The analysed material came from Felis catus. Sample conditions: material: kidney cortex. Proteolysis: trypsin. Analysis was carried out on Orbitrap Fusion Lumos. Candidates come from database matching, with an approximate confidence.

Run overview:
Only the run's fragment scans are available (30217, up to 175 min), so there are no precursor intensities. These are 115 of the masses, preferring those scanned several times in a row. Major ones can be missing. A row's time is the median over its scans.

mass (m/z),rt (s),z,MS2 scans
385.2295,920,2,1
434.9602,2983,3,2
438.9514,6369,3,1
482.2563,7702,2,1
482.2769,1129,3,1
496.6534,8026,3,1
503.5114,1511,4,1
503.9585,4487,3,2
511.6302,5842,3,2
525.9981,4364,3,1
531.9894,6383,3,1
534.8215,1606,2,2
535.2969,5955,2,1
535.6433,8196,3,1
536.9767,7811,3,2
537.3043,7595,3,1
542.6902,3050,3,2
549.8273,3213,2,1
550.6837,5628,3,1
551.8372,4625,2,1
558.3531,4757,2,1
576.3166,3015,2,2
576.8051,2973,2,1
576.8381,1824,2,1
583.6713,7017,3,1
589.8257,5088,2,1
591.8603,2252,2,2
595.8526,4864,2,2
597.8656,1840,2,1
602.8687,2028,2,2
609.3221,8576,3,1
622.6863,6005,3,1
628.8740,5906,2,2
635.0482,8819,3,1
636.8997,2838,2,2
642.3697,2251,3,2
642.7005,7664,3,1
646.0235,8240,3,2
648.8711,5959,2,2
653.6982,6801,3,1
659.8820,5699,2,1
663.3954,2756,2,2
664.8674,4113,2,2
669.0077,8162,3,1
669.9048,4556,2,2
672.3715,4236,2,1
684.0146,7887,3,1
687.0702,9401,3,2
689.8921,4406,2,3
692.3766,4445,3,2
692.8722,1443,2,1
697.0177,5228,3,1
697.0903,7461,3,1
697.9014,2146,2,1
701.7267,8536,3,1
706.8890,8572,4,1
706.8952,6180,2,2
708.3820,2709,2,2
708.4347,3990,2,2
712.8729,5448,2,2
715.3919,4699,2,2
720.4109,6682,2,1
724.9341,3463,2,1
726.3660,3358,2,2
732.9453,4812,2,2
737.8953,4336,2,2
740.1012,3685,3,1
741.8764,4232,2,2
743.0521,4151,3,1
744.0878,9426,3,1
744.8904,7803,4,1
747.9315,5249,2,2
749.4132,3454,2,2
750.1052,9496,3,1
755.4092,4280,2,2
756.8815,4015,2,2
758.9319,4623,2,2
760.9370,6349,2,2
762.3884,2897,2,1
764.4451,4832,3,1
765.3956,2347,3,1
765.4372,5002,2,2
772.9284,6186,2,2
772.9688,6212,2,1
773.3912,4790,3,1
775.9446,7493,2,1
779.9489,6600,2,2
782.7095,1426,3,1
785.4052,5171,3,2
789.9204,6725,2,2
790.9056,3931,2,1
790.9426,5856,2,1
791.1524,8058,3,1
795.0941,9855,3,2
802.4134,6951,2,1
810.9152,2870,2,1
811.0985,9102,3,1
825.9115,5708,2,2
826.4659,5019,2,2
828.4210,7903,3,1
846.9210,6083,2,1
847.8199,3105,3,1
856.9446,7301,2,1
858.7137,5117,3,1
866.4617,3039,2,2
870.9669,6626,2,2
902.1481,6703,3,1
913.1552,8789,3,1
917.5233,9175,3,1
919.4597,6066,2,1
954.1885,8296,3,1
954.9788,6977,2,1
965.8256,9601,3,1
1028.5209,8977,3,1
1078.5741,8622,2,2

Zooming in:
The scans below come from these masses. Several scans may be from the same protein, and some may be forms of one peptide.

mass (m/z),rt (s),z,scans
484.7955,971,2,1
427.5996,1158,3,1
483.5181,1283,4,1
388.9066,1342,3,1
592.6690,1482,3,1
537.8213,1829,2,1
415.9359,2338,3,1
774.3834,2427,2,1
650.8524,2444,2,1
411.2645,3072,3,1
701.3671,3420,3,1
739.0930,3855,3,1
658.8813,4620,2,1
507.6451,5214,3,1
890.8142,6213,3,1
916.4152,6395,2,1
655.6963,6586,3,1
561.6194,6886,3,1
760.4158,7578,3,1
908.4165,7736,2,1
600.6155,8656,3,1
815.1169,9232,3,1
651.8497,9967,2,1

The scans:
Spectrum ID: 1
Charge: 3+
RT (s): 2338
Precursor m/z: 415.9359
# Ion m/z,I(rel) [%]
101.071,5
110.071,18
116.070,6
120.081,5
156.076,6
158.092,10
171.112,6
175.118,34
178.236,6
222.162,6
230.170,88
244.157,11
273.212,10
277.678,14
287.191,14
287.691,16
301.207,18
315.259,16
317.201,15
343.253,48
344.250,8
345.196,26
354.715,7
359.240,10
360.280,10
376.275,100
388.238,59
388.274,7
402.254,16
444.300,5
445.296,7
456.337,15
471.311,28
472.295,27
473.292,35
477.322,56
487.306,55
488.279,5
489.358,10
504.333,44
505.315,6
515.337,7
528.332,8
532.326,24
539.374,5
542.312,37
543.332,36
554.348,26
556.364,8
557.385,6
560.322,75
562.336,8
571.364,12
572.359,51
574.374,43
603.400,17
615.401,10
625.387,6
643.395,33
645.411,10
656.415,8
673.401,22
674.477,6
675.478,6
Peak identities: [(376.28, "y1 +K(tmt)"), (504.33, "y2 +Q"), (603.40, "y3 +V"), (343.25, "b1 +(tmt)-L"), (471.31, "b2 +Q"), (572.36, "b3 +T"), (643.40, "b4 +A"), (487.31, "y2-NH3"), (244.16, "y2-NH3++"), (554.35, "b3-H2O"), (625.39, "b4-H2O"), (315.26, "a1"), (615.40, "a4"), (101.07, "immonium Q"), (230.17, "tag ion")]
Matches:
1. (tmt)-LQTAVQK(tmt)	98%
Source protein: Caldesmon 1 (CALD1, A0ABI7WW06)

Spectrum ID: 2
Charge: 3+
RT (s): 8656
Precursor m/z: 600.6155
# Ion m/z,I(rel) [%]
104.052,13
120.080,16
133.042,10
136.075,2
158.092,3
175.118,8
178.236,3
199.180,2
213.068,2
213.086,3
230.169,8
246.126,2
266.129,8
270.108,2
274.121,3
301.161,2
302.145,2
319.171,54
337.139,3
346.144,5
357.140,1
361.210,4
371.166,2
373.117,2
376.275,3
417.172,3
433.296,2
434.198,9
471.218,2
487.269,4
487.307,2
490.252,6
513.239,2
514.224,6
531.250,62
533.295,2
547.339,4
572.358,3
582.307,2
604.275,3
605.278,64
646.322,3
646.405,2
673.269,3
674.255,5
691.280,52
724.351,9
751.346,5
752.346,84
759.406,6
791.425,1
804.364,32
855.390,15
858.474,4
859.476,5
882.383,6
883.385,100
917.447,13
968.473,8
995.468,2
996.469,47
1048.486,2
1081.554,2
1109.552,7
Peak identities: [(175.12, "y1 +R"), (319.17, "y3 +GS"), (434.20, "y4 +D"), (531.25, "y5 +P"), (266.13, "y5++"), (691.28, "y6 +C(cam)"), (346.14, "y6++"), (804.36, "y7 +L"), (917.45, "y8 +L"), (1048.49, "y9 +M"), (361.21, "b1 +(tmt)-M"), (490.25, "b2 +E"), (605.28, "b3 +D"), (752.35, "b4 +F"), (883.39, "b5 +M"), (996.47, "b6 +L"), (1109.55, "b7 +L"), (158.09, "y1-NH3"), (301.16, "y3-H2O"), (302.15, "y3-NH3"), (417.17, "y4-NH3"), (513.24, "y5-H2O"), (514.22, "y5-NH3"), (673.27, "y6-H2O"), (674.26, "y6-NH3"), (337.14, "y6-H2O++"), (724.35, "a4"), (855.39, "a5"), (968.47, "a6"), (1081.55, "a7"), (213.09, "internal PD"), (246.13, "internal LC(cam)-CO"), (270.11, "internal PDG"), (274.12, "internal LC(cam)"), (357.14, "internal PDGS"), (373.12, "internal C(cam)PD"), (104.05, "immonium M"), (120.08, "immonium F"), (133.04, "immonium C(cam)"), (230.17, "tag ion")]
Matches:
1. (tmt)-MEDFMLLC(cam)PDGSR	99%
Source protein: Serotransferrin (TF, A0ABI7XZV6)

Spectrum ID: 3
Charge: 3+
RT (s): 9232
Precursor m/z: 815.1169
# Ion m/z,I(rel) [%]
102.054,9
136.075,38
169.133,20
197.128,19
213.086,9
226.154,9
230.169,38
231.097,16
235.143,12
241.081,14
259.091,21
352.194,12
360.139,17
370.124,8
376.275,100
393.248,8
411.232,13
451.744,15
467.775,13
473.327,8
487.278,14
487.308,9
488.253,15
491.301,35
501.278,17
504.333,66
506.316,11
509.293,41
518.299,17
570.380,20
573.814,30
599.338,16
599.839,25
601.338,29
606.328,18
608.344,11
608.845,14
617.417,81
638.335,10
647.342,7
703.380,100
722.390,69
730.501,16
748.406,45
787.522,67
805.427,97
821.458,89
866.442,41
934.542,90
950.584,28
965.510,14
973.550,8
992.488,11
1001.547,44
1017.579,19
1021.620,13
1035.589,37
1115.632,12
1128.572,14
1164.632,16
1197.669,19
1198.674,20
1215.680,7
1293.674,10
Peak identities: [(376.28, "y1 +K(tmt)"), (504.33, "y2 +Q"), (617.42, "y3 +L"), (730.50, "y4 +I"), (787.52, "y5 +G"), (950.58, "y6 +Y"), (1021.62, "y7 +A"), (506.32, "b2 +(tmt)-YI"), (722.39, "b4 +TD"), (821.46, "b5 +V"), (934.54, "b6 +L"), (1035.59, "b7 +T"), (1164.63, "b8 +E"), (1293.67, "b9 +E"), (487.31, "y2-NH3"), (1017.58, "b7-H2O"), (213.09, "internal TE-H2O"), (231.10, "internal TE"), (241.08, "internal EE-H2O"), (259.09, "internal EE"), (360.14, "internal TEE"), (102.05, "immonium E"), (136.08, "immonium Y"), (230.17, "tag ion")]
Matches:
1. (tmt)-YITDVLTEEEAYGILQK(tmt)	99%
Source protein: L-fuconate dehydratase (ENOSF1, A0ABI7WES6)

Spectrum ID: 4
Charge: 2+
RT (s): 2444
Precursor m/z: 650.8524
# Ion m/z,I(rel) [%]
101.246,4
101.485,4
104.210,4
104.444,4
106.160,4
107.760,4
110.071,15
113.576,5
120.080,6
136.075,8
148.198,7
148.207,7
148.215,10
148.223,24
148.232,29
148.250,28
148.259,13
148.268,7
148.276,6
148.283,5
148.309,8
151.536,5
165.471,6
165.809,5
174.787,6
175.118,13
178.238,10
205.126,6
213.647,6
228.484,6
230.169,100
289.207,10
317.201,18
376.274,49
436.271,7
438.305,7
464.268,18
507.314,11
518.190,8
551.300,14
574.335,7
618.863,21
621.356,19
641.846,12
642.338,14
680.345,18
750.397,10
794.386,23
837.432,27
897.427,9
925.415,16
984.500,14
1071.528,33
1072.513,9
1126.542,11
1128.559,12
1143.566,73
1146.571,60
Peak identities: [(376.27, "y1 +K(tmt)"), (507.31, "y2 +M"), (621.36, "y3 +N"), (750.40, "y4 +E"), (837.43, "y5 +S"), (984.50, "y6 +F"), (317.20, "b1 +(tmt)-S"), (464.27, "b2 +F"), (551.30, "b3 +S"), (680.35, "b4 +E"), (794.39, "b5 +N"), (289.21, "a1"), (436.27, "a2"), (641.85, "parent-H2O++"), (642.34, "parent-NH3++"), (120.08, "immonium F"), (230.17, "tag ion")]
Matches:
1. (tmt)-SFSENMK(tmt)	99%
Source protein: Serotransferrin (TF, A0ABI7XZV6)

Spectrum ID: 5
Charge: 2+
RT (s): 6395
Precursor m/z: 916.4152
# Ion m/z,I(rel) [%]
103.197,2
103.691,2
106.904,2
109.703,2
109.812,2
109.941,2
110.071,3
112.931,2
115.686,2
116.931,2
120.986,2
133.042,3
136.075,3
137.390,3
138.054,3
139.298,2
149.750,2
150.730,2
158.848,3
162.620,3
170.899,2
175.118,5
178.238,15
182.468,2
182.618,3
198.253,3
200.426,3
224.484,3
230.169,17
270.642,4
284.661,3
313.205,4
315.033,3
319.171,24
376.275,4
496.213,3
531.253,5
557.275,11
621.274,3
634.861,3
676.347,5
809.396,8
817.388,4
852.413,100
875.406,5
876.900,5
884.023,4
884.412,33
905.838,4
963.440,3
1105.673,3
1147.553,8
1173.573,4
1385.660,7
Against scan 2, the neutral mass is about 31.99 Da heavier. Shared peaks include that scan's y1, y3 and y5.
Peak identities: [(175.12, "y1 +R"), (319.17, "y3 +GS"), (531.25, "y5 +PD"), (621.27, "b3 +(tmt)-M(ox)ED"), (1147.55, "y10-CH4SO"), (557.28, "b3-CH4SO"), (884.41, "parent-CH4SO++"), (133.04, "immonium C(cam)"), (230.17, "tag ion")]
Matches:
1. (tmt)-M(ox)EDFM(ox)LLC(cam)PDGSR	90%
Source protein: Serotransferrin (TF, A0ABI7XZV6)

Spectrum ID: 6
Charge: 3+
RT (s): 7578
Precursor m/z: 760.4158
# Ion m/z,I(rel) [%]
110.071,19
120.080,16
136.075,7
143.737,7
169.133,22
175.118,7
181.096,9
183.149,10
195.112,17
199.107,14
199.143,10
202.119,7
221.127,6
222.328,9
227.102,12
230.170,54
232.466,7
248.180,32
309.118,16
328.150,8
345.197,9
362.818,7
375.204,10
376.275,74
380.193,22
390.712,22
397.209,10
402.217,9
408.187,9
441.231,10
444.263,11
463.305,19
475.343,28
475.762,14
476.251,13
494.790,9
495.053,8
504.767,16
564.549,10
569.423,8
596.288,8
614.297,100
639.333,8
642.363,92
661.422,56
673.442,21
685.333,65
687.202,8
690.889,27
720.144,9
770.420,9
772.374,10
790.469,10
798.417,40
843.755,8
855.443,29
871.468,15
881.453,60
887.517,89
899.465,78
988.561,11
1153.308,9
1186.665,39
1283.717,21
Peak identities: [(376.28, "y1 +K(tmt)"), (475.34, "y2 +V"), (661.42, "y3 +W"), (790.47, "y4 +E"), (887.52, "y5 +P"), (444.26, "y5++"), (988.56, "y6 +T"), (494.79, "y6++"), (1186.67, "y8 +PT"), (1283.72, "y9 +P"), (642.36, "y9++"), (690.89, "y10++ +P"), (345.20, "b1 +(tmt)-D"), (402.22, "b2 +G"), (614.30, "b4 +PN(deam)"), (685.33, "b5 +A"), (798.42, "b6 +L"), (899.47, "b7 +T"), (596.29, "b4-H2O"), (881.45, "b7-H2O"), (770.42, "a6"), (871.47, "a7"), (181.10, "internal TP-H2O"), (195.11, "internal PP"), (199.11, "internal TP"), (227.10, "internal PE"), (328.15, "internal TPE"), (397.21, "internal PN(deam)AL"), (230.17, "tag ion")]
Matches:
1. (tmt)-DGPN(deam)ALTPPPTTPEWVK(tmt)	98%
Source protein: Sodium/potassium-transporting ATPase subunit alpha (ATP1A1, A0ABI8A2Q4)

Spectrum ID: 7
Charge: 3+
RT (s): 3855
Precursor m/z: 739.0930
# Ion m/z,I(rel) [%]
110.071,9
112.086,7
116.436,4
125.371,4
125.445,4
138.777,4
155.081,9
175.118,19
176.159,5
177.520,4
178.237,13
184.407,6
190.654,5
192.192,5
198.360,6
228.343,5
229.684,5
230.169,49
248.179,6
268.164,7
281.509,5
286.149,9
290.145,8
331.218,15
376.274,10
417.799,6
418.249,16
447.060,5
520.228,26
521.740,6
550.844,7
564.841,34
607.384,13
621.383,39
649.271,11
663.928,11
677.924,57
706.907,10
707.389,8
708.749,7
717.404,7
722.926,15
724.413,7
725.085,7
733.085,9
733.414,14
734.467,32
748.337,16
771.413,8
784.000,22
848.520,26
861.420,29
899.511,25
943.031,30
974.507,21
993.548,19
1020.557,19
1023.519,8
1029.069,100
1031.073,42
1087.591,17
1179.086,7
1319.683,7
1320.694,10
Peak identities: [(175.12, "y1 +R"), (520.23, "y4 +GC(cam)Q"), (649.27, "y5 +E"), (748.34, "y6 +V"), (861.42, "y7 +I"), (974.51, "y8 +I"), (1087.59, "y9 +L"), (722.93, "y10++ +K(tmt)"), (899.51, "y13++ +PQQ"), (943.03, "y14++ +S"), (331.22, "b1 +(tmt)-T"), (418.25, "b2 +S"), (771.41, "b5 +PQQ"), (564.84, "b6++ +K(tmt)"), (621.38, "b7++ +L"), (677.92, "b8++ +I"), (734.47, "b9++ +I"), (784.00, "b10++ +V"), (848.52, "b11++ +E"), (286.15, "y2-NH3"), (733.09, "parent-H2O+++"), (733.41, "parent-NH3+++"), (112.09, "immonium R-NH3"), (230.17, "tag ion")]
Matches:
1. (tmt)-TSPQQK(tmt)LIIVEGC(cam)QR	99%
Source protein: Sodium/potassium-transporting ATPase subunit alpha (ATP1A1, A0ABI8A2Q4)

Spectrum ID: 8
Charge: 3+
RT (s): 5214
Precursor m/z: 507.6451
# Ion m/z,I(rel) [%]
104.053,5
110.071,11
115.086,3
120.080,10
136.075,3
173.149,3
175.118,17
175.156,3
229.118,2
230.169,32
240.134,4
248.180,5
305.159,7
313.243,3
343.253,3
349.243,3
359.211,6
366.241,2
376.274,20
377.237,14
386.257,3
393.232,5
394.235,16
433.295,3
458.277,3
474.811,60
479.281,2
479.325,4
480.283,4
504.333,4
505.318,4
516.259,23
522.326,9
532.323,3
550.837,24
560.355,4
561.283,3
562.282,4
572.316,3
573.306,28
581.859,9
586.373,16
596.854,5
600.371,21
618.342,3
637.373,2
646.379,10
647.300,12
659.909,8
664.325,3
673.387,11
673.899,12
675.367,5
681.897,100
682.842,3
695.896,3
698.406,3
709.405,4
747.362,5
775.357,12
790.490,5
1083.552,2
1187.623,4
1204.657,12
Peak identities: [(175.12, "y1 +R"), (474.81, "y6++"), (532.32, "y7++ +D"), (581.86, "y8++ +V"), (359.21, "b1 +(tmt)-E"), (458.28, "b2 +V"), (573.31, "b3 +D"), (522.33, "b5++ +IK(tmt)"), (550.84, "b6++ +G"), (600.37, "b7++ +V"), (673.90, "b8++ +F"), (305.16, "y2-NH3"), (586.37, "internal DIK(tmt)"), (120.08, "immonium F"), (230.17, "tag ion")]
Matches:
1. (tmt)-EVDIK(tmt)GVFR	99%
Source protein: Sorbitol dehydrogenase (SORD, A0ABI8A7R5)

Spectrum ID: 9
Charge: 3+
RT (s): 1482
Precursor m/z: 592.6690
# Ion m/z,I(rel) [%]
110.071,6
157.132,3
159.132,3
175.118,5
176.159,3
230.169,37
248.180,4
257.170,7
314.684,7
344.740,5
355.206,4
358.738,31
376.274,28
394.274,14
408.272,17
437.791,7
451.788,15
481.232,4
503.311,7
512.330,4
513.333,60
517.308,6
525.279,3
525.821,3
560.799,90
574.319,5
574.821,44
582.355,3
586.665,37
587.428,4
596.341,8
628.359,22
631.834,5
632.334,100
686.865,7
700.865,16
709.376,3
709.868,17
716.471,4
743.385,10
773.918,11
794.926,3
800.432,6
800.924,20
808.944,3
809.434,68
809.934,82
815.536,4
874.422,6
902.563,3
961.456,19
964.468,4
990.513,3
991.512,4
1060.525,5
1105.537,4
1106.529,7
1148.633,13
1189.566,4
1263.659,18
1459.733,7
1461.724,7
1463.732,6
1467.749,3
Peak identities: [(376.27, "y1 +K(tmt)"), (513.33, "y2 +H"), (257.17, "y2++"), (628.36, "y3 +D"), (314.68, "y3++"), (743.39, "y4 +D"), (874.42, "y5 +M"), (961.46, "y6 +S"), (481.23, "y6++"), (1060.53, "y7 +V"), (1189.57, "y8 +E"), (587.43, "b1 +(tmt)-K(tmt)"), (716.47, "b2 +E"), (358.74, "b2++"), (815.54, "b3 +V"), (408.27, "b3++"), (902.56, "b4 +S"), (451.79, "b4++"), (517.31, "b5++ +M"), (1148.63, "b6 +D"), (574.82, "b6++"), (1263.66, "b7 +D"), (632.33, "b7++"), (700.87, "b8++ +H"), (586.67, "parent-H2O+++"), (110.07, "immonium H"), (230.17, "tag ion")]
Matches:
1. (tmt)-K(tmt)EVSMDDHK(tmt)	99%
Source protein: Sodium/potassium-transporting ATPase subunit alpha (ATP1A1, A0ABI8A2Q4)

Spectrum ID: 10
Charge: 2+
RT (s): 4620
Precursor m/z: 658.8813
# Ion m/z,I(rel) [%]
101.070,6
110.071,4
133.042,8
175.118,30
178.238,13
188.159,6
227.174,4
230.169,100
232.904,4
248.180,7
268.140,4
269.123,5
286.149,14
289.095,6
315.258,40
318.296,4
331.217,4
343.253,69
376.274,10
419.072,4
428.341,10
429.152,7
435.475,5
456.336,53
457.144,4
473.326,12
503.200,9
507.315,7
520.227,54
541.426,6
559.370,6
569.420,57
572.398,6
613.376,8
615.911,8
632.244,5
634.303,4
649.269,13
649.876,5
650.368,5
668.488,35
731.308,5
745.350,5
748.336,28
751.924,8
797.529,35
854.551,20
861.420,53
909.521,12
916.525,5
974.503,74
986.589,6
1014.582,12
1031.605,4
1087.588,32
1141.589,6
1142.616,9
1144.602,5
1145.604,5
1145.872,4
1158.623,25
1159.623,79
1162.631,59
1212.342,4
Compared with scan 7, the neutral mass is about 898.51 Da lighter. Recurring here: that scan's y1, y4, y5, y6, y7 and y8.
Peak identities: [(175.12, "y1 +R"), (520.23, "y4 +GC(cam)Q"), (649.27, "y5 +E"), (748.34, "y6 +V"), (861.42, "y7 +I"), (974.50, "y8 +I"), (343.25, "b1 +(tmt)-L"), (456.34, "b2 +I"), (569.42, "b3 +I"), (668.49, "b4 +V"), (797.53, "b5 +E"), (854.55, "b6 +G"), (1014.58, "b7 +C(cam)"), (286.15, "y2-NH3"), (503.20, "y4-NH3"), (632.24, "y5-NH3"), (731.31, "y6-NH3"), (315.26, "a1"), (428.34, "a2"), (541.43, "a3"), (986.59, "a7"), (649.88, "parent-H2O++"), (650.37, "parent-NH3++"), (227.17, "internal II"), (289.10, "internal C(cam)Q"), (101.07, "immonium Q"), (133.04, "immonium C(cam)"), (230.17, "tag ion")]
Matches:
1. (tmt)-LIIVEGC(cam)QR	99%
Source protein: Sodium/potassium-transporting ATPase subunit alpha (ATP1A1, A0ABI8A2Q4)

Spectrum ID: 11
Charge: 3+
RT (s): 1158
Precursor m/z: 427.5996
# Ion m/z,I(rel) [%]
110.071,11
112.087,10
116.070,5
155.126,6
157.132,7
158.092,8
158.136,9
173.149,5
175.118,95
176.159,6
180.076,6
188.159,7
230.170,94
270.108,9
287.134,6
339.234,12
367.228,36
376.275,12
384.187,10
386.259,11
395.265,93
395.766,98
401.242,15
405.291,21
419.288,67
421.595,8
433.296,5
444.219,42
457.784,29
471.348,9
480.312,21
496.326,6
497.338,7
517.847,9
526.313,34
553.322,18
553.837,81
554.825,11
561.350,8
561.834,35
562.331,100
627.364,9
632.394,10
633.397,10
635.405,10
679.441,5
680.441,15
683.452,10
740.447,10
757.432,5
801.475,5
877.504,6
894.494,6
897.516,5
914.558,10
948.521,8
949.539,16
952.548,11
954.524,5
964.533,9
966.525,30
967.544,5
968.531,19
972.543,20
Peak identities: [(175.12, "y1 +R"), (444.22, "y4 +PGD"), (801.48, "y5 +K(tmt)"), (401.24, "y5++"), (914.56, "y6 +L"), (457.78, "y6++"), (367.23, "b1 +(tmt)-H"), (480.31, "b2 +L"), (419.29, "b3++ +K(tmt)"), (496.33, "b5++ +PG"), (553.84, "b6++ +D"), (158.09, "y1-NH3"), (339.23, "a1"), (421.60, "parent-H2O+++"), (270.11, "internal PGD"), (627.36, "internal K(tmt)PGD"), (110.07, "immonium H"), (112.09, "immonium R-NH3"), (230.17, "tag ion")]
Matches:
1. (tmt)-HLK(tmt)PGDR	99%
Source protein: Sorbitol dehydrogenase (SORD, A0ABI8A7R5)

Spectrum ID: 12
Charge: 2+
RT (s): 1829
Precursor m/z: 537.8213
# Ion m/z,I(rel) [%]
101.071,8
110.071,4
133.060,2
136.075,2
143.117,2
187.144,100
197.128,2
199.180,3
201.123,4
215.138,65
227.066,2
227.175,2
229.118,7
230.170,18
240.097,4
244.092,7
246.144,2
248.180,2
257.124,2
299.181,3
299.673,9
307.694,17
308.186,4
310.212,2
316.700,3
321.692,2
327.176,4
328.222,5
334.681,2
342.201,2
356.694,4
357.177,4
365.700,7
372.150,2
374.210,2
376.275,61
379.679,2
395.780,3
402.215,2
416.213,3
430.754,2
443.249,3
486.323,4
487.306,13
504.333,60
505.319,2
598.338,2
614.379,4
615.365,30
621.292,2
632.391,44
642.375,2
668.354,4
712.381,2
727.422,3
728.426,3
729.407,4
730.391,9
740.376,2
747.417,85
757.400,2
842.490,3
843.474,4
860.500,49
Peak identities: [(376.28, "y1 +K(tmt)"), (504.33, "y2 +Q"), (632.39, "y3 +Q"), (747.42, "y4 +D"), (374.21, "y4++"), (860.50, "y5 +L"), (430.75, "y5++"), (215.14, "b2 +TL"), (328.22, "b3 +L"), (443.25, "b4 +D"), (486.32, "y2-H2O"), (614.38, "y3-H2O"), (615.37, "y3-NH3"), (729.41, "y4-H2O"), (730.39, "y4-NH3"), (365.70, "y4-NH3++"), (842.49, "y5-H2O"), (843.47, "y5-NH3"), (197.13, "b2-H2O"), (310.21, "b3-H2O"), (187.14, "a2"), (199.18, "internal LL-CO"), (201.12, "internal LD-CO"), (227.18, "internal LL"), (229.12, "internal LD"), (244.09, "internal DQ"), (257.12, "internal QQ"), (342.20, "internal LLD"), (357.18, "internal LDQ"), (372.15, "internal DQQ"), (101.07, "immonium Q"), (230.17, "tag ion")]
Matches:
1. TLLDQQK(tmt)	99%
Source protein: Serotransferrin (TF, A0ABI7XZV6)

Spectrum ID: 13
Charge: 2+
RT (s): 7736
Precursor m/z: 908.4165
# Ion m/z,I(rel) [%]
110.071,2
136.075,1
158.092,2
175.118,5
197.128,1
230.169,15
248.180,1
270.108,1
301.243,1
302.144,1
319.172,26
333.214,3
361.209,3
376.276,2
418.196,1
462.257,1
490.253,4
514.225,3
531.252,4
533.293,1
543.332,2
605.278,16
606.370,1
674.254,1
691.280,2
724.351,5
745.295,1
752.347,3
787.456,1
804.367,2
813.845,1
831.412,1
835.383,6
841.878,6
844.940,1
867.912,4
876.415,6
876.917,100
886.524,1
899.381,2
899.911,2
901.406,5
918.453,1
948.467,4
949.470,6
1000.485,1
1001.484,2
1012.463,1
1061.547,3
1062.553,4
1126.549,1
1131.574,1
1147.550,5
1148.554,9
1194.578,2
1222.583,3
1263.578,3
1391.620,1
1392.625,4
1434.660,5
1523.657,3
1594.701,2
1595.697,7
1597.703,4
Relative to scan 5, this peptide measures about 16.00 Da lighter. The peaks in common include scan 5's y1, y3 and y5. Shifted by that mass: scan 5's b3 to 605.28.
Peak identities: [(175.12, "y1 +R"), (319.17, "y3 +GS"), (531.25, "y5 +PD"), (691.28, "y6 +C(cam)"), (804.37, "y7 +L"), (361.21, "b1 +(tmt)-M"), (490.25, "b2 +E"), (605.28, "b3 +D"), (752.35, "b4 +F"), (899.38, "b5 +M(ox)"), (1012.46, "b6 +L"), (158.09, "y1-NH3"), (302.14, "y3-NH3"), (514.23, "y5-NH3"), (674.25, "y6-NH3"), (1000.49, "y9-CH4SO"), (1147.55, "y10-CH4SO"), (1391.62, "y12-CH4SO"), (835.38, "b5-CH4SO"), (948.47, "b6-CH4SO"), (1061.55, "b7-CH4SO"), (333.21, "a1"), (462.26, "a2"), (724.35, "a4"), (876.42, "parent-CH4SO++"), (270.11, "internal PDG"), (230.17, "tag ion")]
Matches:
1. (tmt)-MEDFM(ox)LLC(cam)PDGSR	99%
Source protein: Serotransferrin (TF, A0ABI7XZV6)

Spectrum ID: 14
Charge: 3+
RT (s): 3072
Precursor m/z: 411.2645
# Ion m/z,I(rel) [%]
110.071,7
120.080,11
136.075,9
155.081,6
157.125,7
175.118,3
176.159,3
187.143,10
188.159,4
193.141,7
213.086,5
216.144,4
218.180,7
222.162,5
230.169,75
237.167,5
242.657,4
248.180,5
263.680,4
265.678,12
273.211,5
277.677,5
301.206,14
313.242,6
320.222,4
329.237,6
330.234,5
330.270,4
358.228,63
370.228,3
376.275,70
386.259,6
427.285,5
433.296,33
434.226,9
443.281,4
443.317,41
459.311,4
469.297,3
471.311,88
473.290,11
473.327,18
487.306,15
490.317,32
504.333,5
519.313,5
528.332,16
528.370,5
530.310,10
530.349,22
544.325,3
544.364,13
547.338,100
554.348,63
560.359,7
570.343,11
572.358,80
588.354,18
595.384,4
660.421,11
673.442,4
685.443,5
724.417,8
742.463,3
Peak identities: [(376.28, "y1 +K(tmt)"), (490.32, "y2 +N"), (547.34, "y3 +G"), (660.42, "y4 +L"), (301.21, "b1 +(tmt)-A"), (358.23, "b2 +G"), (471.31, "b3 +I"), (572.36, "b4 +T"), (685.44, "b5 +L"), (742.46, "b6 +G"), (473.29, "y2-NH3"), (530.31, "y3-NH3"), (554.35, "b4-H2O"), (273.21, "a1"), (330.23, "a2"), (443.32, "a3"), (544.36, "a4"), (230.17, "tag ion")]
Matches:
1. (tmt)-AGITLGNK(tmt)	99%
Source protein: Sorbitol dehydrogenase (SORD, A0ABI8A7R5)

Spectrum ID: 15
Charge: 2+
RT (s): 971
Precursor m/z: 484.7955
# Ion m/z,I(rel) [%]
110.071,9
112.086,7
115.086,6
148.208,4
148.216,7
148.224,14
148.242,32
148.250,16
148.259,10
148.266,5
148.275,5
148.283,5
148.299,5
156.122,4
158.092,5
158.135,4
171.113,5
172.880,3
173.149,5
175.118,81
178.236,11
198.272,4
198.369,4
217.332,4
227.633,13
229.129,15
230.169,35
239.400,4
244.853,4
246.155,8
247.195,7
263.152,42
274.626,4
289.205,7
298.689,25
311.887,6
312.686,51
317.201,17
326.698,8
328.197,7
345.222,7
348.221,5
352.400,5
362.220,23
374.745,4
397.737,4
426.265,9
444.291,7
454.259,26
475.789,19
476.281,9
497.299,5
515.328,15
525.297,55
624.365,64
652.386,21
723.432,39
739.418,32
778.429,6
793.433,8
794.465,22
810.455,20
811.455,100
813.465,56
Peak identities: [(175.12, "y1 +R"), (246.16, "y2 +A"), (345.22, "y3 +V"), (444.29, "y4 +V"), (515.33, "y5 +A"), (652.39, "y6 +H"), (326.70, "y6++"), (317.20, "b1 +(tmt)-S"), (454.26, "b2 +H"), (525.30, "b3 +A"), (624.37, "b4 +V"), (312.69, "b4++"), (723.43, "b5 +V"), (362.22, "b5++"), (794.47, "b6 +A"), (397.74, "b6++"), (158.09, "y1-NH3"), (229.13, "y2-NH3"), (328.20, "y3-NH3"), (289.21, "a1"), (426.27, "a2"), (497.30, "a3"), (475.79, "parent-H2O++"), (476.28, "parent-NH3++"), (171.11, "internal AV"), (110.07, "immonium H"), (112.09, "immonium R-NH3"), (230.17, "tag ion")]
Matches:
1. (tmt)-SHAVVAR	99%
Source protein: Serotransferrin (TF, A0ABI7XZV6)

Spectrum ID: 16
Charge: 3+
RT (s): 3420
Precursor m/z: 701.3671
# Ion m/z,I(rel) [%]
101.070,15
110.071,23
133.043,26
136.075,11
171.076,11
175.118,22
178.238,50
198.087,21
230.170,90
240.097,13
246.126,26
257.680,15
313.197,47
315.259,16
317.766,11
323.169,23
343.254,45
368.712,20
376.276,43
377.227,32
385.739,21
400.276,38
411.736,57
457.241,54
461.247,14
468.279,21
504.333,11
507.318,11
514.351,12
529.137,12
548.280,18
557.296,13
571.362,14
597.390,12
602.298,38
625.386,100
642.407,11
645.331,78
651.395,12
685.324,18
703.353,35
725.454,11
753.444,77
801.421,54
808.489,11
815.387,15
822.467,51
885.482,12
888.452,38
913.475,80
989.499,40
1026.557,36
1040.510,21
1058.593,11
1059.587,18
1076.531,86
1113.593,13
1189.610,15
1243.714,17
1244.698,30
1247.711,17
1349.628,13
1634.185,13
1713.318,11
Peak identities: [(175.12, "y1 +R"), (461.25, "y4 +ASQ"), (548.28, "y5 +S"), (645.33, "y6 +P"), (323.17, "y6++"), (801.42, "y8 +VG"), (888.45, "y9 +S"), (989.50, "y10 +T"), (1076.53, "y11 +S"), (1189.61, "y12 +I"), (343.25, "b1 +(tmt)-I"), (400.28, "b2 +G"), (625.39, "b4 +PQ"), (753.44, "b5 +Q"), (913.48, "b6 +C(cam)"), (1026.56, "b7 +I"), (1113.59, "b8 +S"), (685.32, "y7-NH3"), (315.26, "a1"), (597.39, "a4"), (725.45, "a5"), (885.48, "a6"), (101.07, "immonium Q"), (133.04, "immonium C(cam)"), (230.17, "tag ion")]
Matches:
1. (tmt)-IGPQQC(cam)ISTSVGPSASQR	99%
Source protein: RAB2B, member RAS oncogene family (RAB2B, A0ABI7XNP4)

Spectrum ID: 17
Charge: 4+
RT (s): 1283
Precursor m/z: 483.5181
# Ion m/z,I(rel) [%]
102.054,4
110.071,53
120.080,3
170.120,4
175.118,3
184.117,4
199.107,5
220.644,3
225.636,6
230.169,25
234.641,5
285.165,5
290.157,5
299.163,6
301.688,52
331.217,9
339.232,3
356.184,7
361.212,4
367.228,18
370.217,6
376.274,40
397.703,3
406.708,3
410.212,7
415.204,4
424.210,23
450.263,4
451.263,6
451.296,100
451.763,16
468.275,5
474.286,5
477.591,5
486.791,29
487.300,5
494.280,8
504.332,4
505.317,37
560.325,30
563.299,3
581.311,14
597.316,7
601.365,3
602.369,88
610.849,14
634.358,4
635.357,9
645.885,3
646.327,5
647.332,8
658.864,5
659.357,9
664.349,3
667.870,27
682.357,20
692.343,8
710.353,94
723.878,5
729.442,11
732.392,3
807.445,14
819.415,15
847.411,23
Peak identities: [(376.27, "y1 +K(tmt)"), (504.33, "y3 +GA"), (729.44, "y6 +PGA"), (486.79, "y8++ +SR"), (560.33, "y9++ +F"), (610.85, "y10++ +T"), (667.87, "y11++ +N"), (732.39, "y12++ +E"), (367.23, "b1 +(tmt)-H"), (184.12, "b1++"), (468.28, "b2 +T"), (234.64, "b2++"), (597.32, "b3 +E"), (299.16, "b3++"), (356.18, "b4++ +N"), (406.71, "b5++ +T"), (658.86, "y11-H2O++"), (659.36, "y11-NH3++"), (723.88, "y12-NH3++"), (450.26, "b2-H2O"), (225.64, "b2-H2O++"), (290.16, "b3-H2O++"), (397.70, "b5-H2O++"), (339.23, "a1"), (102.05, "immonium E"), (110.07, "immonium H"), (120.08, "immonium F"), (230.17, "tag ion")]
Matches:
1. (tmt)-HTENTFSRPGAGAK(tmt)	99%
Source protein: Caldesmon 1 (CALD1, A0ABI7WW06)

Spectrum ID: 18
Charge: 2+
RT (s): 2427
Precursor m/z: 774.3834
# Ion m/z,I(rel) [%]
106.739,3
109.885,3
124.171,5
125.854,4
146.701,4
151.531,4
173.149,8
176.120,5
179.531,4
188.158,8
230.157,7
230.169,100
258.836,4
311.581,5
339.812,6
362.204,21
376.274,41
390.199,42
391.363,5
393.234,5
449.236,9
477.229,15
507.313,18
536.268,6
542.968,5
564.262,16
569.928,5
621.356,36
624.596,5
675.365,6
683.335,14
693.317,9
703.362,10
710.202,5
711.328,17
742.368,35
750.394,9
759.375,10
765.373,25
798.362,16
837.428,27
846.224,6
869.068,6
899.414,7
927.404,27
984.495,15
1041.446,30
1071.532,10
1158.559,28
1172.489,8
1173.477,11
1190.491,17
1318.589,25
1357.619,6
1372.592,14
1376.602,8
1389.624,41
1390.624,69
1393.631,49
Relative to scan 4, the neutral mass is about 247.06 Da heavier. The peaks in common include that scan's y1, y2, y3, y4, y5 and y6. Moved by the same mass: scan 4's b1 to 564.26 (b3 here), b2 to 711.33 (b4 here), b3 to 798.36 (b5 here), b4 to 927.40 (b6 here), b5 to 1041.45 (b7 here).
Peak identities: [(376.27, "y1 +K(tmt)"), (507.31, "y2 +M"), (621.36, "y3 +N"), (750.39, "y4 +E"), (837.43, "y5 +S"), (984.50, "y6 +F"), (1071.53, "y7 +S"), (536.27, "y7++"), (1158.56, "y8 +S"), (390.20, "b1 +(tmt)-C(cam)"), (477.23, "b2 +S"), (564.26, "b3 +S"), (711.33, "b4 +F"), (798.36, "b5 +S"), (927.40, "b6 +E"), (1041.45, "b7 +N"), (1172.49, "b8 +M"), (693.32, "b4-H2O"), (362.20, "a1"), (449.24, "a2"), (683.34, "a4"), (899.41, "a6"), (765.37, "parent-H2O++"), (230.17, "tag ion")]
Matches:
1. (tmt)-C(cam)SSFSENMK(tmt)	99%
Source protein: Serotransferrin (TF, A0ABI7XZV6)

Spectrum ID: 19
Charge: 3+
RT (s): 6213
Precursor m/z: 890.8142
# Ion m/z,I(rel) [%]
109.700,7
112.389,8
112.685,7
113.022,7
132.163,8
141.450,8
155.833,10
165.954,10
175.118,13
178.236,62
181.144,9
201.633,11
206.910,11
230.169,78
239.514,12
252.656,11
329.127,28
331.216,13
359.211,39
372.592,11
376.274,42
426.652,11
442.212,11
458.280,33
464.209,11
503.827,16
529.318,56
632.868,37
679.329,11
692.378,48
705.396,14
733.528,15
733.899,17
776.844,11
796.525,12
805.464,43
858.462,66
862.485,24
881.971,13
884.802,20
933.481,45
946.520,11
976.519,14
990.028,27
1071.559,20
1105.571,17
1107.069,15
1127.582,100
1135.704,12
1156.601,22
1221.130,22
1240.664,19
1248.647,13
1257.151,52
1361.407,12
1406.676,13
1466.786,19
Peak identities: [(376.27, "y1 +K(tmt)"), (733.53, "y2 +K(tmt)"), (503.83, "y4++ +C(cam)L"), (632.87, "y6++ +EE"), (1466.79, "y8 +SD"), (733.90, "y8++"), (933.48, "y12++"), (990.03, "y13++ +L"), (1071.56, "y14++ +Y"), (1107.07, "y15++ +A"), (1156.60, "y16++ +V"), (359.21, "b1 +(tmt)-E"), (458.28, "b2 +V"), (529.32, "b3 +A"), (692.38, "b4 +Y"), (805.46, "b5 +L"), (862.49, "b6 +G"), (976.52, "b7 +N"), (1105.57, "b8 +E"), (331.22, "a1"), (884.80, "parent-H2O+++"), (230.17, "tag ion")]
Matches:
1. (tmt)-EVAYLGNEVSDEEC(cam)LK(tmt)K(tmt)	99%
Source protein: N-acylneuraminate cytidylyltransferase (CMAS, A0ABI7YXC5)

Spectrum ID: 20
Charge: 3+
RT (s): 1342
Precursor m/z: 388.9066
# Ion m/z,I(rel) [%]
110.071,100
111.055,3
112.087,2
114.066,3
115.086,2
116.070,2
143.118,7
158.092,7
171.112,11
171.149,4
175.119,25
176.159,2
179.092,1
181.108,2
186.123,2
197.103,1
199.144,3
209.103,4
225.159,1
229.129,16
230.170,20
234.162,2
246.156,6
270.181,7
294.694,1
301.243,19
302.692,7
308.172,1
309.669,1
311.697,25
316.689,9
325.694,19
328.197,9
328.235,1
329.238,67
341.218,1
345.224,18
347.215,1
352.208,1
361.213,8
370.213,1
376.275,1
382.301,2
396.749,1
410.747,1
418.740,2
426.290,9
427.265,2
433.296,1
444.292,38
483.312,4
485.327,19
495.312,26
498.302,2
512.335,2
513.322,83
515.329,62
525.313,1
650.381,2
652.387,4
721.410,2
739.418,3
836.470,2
Relative to scan 15, this peptide measures about 196.12 Da heavier. Recurring here: that scan's y1, y2, y3, y4, y5 and y6. Shifted by that mass, divided by the ion's charge: scan 15's b1 to 513.32 (b3 here), b2 to 650.38 (b4 here), b4++ to 410.75 (b6++ here).
Peak identities: [(175.12, "y1 +R"), (246.16, "y2 +A"), (345.22, "y3 +V"), (444.29, "y4 +V"), (515.33, "y5 +A"), (652.39, "y6 +H"), (739.42, "y7 +S"), (370.21, "y7++"), (836.47, "y8 +P"), (418.74, "y8++"), (329.24, "b1 +(tmt)-V"), (426.29, "b2 +P"), (513.32, "b3 +S"), (650.38, "b4 +H"), (325.69, "b4++"), (361.21, "b5++ +A"), (410.75, "b6++ +V"), (158.09, "y1-NH3"), (229.13, "y2-NH3"), (328.20, "y3-NH3"), (427.27, "y4-NH3"), (498.30, "y5-NH3"), (495.31, "b3-H2O"), (316.69, "b4-H2O++"), (352.21, "b5-H2O++"), (301.24, "a1"), (485.33, "a3"), (143.12, "internal AV-CO"), (171.11, "internal AV"), (171.15, "internal VV-CO"), (181.11, "internal HA-CO"), (199.14, "internal VV"), (209.10, "internal HA"), (270.18, "internal AVV"), (308.17, "internal HAV"), (341.22, "internal AVVA"), (110.07, "immonium H"), (112.09, "immonium R-NH3"), (230.17, "tag ion")]
Matches:
1. (tmt)-VPSHAVVAR	99%
Source protein: Serotransferrin (TF, A0ABI7XZV6)

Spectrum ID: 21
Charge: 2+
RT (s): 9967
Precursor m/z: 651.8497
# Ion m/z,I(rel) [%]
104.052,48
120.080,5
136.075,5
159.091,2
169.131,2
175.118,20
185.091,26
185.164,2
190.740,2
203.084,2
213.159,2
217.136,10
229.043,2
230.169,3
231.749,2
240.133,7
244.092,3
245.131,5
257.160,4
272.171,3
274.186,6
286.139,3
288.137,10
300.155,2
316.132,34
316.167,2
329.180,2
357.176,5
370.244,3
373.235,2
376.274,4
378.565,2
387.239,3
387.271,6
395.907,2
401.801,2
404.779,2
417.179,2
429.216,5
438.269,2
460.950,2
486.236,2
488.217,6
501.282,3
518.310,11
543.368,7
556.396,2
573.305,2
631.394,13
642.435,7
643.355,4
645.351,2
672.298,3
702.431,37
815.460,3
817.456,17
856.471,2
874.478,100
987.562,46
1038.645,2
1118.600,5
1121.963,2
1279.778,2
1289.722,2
Peak identities: [(175.12, "y1 +R"), (274.19, "y2 +V"), (387.27, "y3 +L"), (518.31, "y4 +M"), (631.39, "y5 +I"), (702.43, "y6 +A"), (817.46, "y7 +D"), (874.48, "y8 +G"), (987.56, "y9 +L"), (1118.60, "y10 +M"), (185.09, "b2 +(ac)-AA"), (316.13, "b3 +M"), (429.22, "b4 +L"), (486.24, "b5 +G"), (672.30, "b7 +DA"), (257.16, "y2-NH3"), (370.24, "y3-NH3"), (501.28, "y4-NH3"), (856.47, "y8-H2O"), (288.14, "a3"), (185.16, "internal LV-CO"), (203.08, "internal AM"), (213.16, "internal LV"), (217.14, "internal ML-CO"), (244.09, "internal GDA"), (245.13, "internal ML"), (286.14, "internal LGD"), (300.16, "internal DAI"), (316.17, "internal AML"), (357.18, "internal LGDA"), (417.18, "internal MLGD"), (104.05, "immonium M")]
Matches:
1. (ac)-AAMLGDAIMLVR	99%
Source protein: Atypical kinase COQ8A, mitochondrial (COQ8A, A0ABI7WZK6)

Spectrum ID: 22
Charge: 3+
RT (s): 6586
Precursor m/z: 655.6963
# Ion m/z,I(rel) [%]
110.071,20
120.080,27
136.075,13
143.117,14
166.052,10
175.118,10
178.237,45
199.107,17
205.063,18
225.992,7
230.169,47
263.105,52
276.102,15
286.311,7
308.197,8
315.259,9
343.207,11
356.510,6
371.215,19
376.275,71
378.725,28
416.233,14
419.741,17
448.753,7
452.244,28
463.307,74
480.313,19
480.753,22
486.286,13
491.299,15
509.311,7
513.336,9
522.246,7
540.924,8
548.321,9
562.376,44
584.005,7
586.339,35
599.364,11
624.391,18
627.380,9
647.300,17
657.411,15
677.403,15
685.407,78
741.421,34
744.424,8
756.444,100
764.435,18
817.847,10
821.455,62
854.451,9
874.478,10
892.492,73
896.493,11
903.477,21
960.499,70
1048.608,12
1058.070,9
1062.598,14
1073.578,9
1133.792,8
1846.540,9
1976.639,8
Peak identities: [(376.28, "y1 +K(tmt)"), (463.31, "y2 +S"), (562.38, "y3 +V"), (677.40, "y4 +D"), (764.44, "y5 +S"), (821.46, "y6 +G"), (892.49, "y7 +A"), (1062.60, "y9 +GI"), (416.23, "b2 +(tmt)-AD"), (586.34, "b4 +IG"), (685.41, "b5 +V"), (756.44, "b6 +A"), (903.48, "b7 +M(ox)"), (960.50, "b8 +G"), (1073.58, "b9 +I"), (874.48, "y7-H2O"), (657.41, "a5"), (205.06, "internal M(ox)G"), (276.10, "internal AM(ox)G"), (230.17, "tag ion")]
Matches:
1. (tmt)-ADIGVAM(ox)GIAGSDVSK(tmt)	99%
Source protein: Sodium/potassium-transporting ATPase subunit alpha (ATP1A1, A0ABI8A2Q4)

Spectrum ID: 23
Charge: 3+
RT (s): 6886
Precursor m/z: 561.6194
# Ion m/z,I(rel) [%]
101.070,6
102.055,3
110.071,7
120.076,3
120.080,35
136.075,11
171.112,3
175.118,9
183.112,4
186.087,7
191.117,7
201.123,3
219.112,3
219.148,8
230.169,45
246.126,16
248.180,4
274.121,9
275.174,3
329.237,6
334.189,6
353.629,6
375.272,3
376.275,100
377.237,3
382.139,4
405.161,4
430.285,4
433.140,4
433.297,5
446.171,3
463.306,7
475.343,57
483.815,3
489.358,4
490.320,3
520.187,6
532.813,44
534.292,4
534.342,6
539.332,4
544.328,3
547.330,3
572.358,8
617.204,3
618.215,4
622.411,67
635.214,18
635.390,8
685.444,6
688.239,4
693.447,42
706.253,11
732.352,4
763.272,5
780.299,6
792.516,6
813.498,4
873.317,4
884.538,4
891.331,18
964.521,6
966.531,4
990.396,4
Peak identities: [(376.28, "y1 +K(tmt)"), (475.34, "y2 +V"), (622.41, "y3 +F"), (693.45, "y4 +A"), (792.52, "y5 +V"), (274.12, "b2 +C(cam)L"), (405.16, "b3 +M"), (520.19, "b4 +D"), (635.21, "b5 +D"), (706.25, "b6 +A"), (763.27, "b7 +G"), (891.33, "b8 +Q"), (990.40, "b9 +V"), (617.20, "b5-H2O"), (688.24, "b6-H2O"), (873.32, "b8-H2O"), (246.13, "a2"), (171.11, "internal VA"), (186.09, "internal GQ"), (191.12, "internal AF-CO"), (219.11, "internal AF"), (433.14, "internal MDDA"), (101.07, "immonium Q"), (120.08, "immonium F"), (230.17, "tag ion")]
Matches:
1. C(cam)LMDDAGQVAFVK(tmt)	99%
Source protein: Serotransferrin (TF, A0ABI7XZV6)

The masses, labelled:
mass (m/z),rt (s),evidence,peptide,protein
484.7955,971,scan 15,(tmt)-SHAVVAR,Serotransferrin (A0ABI7XZV6)
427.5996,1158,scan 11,(tmt)-HLK(tmt)PGDR,SORD
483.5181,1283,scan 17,(tmt)-HTENTFSRPGAGAK(tmt),CALD1
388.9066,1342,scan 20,(tmt)-VPSHAVVAR,Serotransferrin (A0ABI7XZV6)
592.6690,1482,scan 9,(tmt)-K(tmt)EVSMDDHK(tmt),ATP1A1
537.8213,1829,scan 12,TLLDQQK(tmt),Serotransferrin (A0ABI7XZV6)
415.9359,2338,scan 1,(tmt)-LQTAVQK(tmt),CALD1
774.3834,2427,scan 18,(tmt)-C(cam)SSFSENMK(tmt),Serotransferrin (A0ABI7XZV6)
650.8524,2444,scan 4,(tmt)-SFSENMK(tmt),Serotransferrin (A0ABI7XZV6)
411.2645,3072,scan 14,(tmt)-AGITLGNK(tmt),SORD
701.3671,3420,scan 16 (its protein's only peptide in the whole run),(tmt)-IGPQQC(cam)ISTSVGPSASQR,RAB2B (rests on one peptide)
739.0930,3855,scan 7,(tmt)-TSPQQK(tmt)LIIVEGC(cam)QR,ATP1A1
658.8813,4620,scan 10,(tmt)-LIIVEGC(cam)QR,ATP1A1
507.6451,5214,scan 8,(tmt)-EVDIK(tmt)GVFR,SORD
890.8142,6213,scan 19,(tmt)-EVAYLGNEVSDEEC(cam)LK(tmt)K(tmt),CMAS
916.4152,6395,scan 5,(tmt)-M(ox)EDFM(ox)LLC(cam)PDGSR,Serotransferrin (A0ABI7XZV6)
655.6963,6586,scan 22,(tmt)-ADIGVAM(ox)GIAGSDVSK(tmt),ATP1A1
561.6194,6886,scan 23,C(cam)LMDDAGQVAFVK(tmt),Serotransferrin (A0ABI7XZV6)
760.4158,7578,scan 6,(tmt)-DGPN(deam)ALTPPPTTPEWVK(tmt),ATP1A1
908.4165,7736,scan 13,(tmt)-MEDFM(ox)LLC(cam)PDGSR,Serotransferrin (A0ABI7XZV6)
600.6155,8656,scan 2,(tmt)-MEDFMLLC(cam)PDGSR,Serotransferrin (A0ABI7XZV6)
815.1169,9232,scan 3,(tmt)-YITDVLTEEEAYGILQK(tmt),ENOSF1
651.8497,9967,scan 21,(ac)-AAMLGDAIMLVR,COQ8A

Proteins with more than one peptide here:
- Scans 1 and 17: 2 peptides of Caldesmon 1 (CALD1, A0ABI7WW06). These scans cover residues 381-387 and 456-469 of its 786 residues.
- Scans 2, 4, 5, 12, 13, 15, 18, 20 and 23: 7 peptides of Serotransferrin (TF, A0ABI7XZV6). These scans cover residues 39-47, 218-230, 270-278, 585-597 and 629-635 of its 708 residues.
- Scans 6, 7, 9, 10 and 22: 5 peptides of Sodium/potassium-transporting ATPase subunit alpha (ATP1A1, A0ABI8A2Q4). These scans cover residues 67-75, 105-121, 723-737 and 758-773 of its 1075 residues.
- Scans 8, 11 and 14: 3 peptides of Sorbitol dehydrogenase (SORD, A0ABI8A7R5). These scans cover residues 84-90, 167-174 and 290-298 of its 356 residues.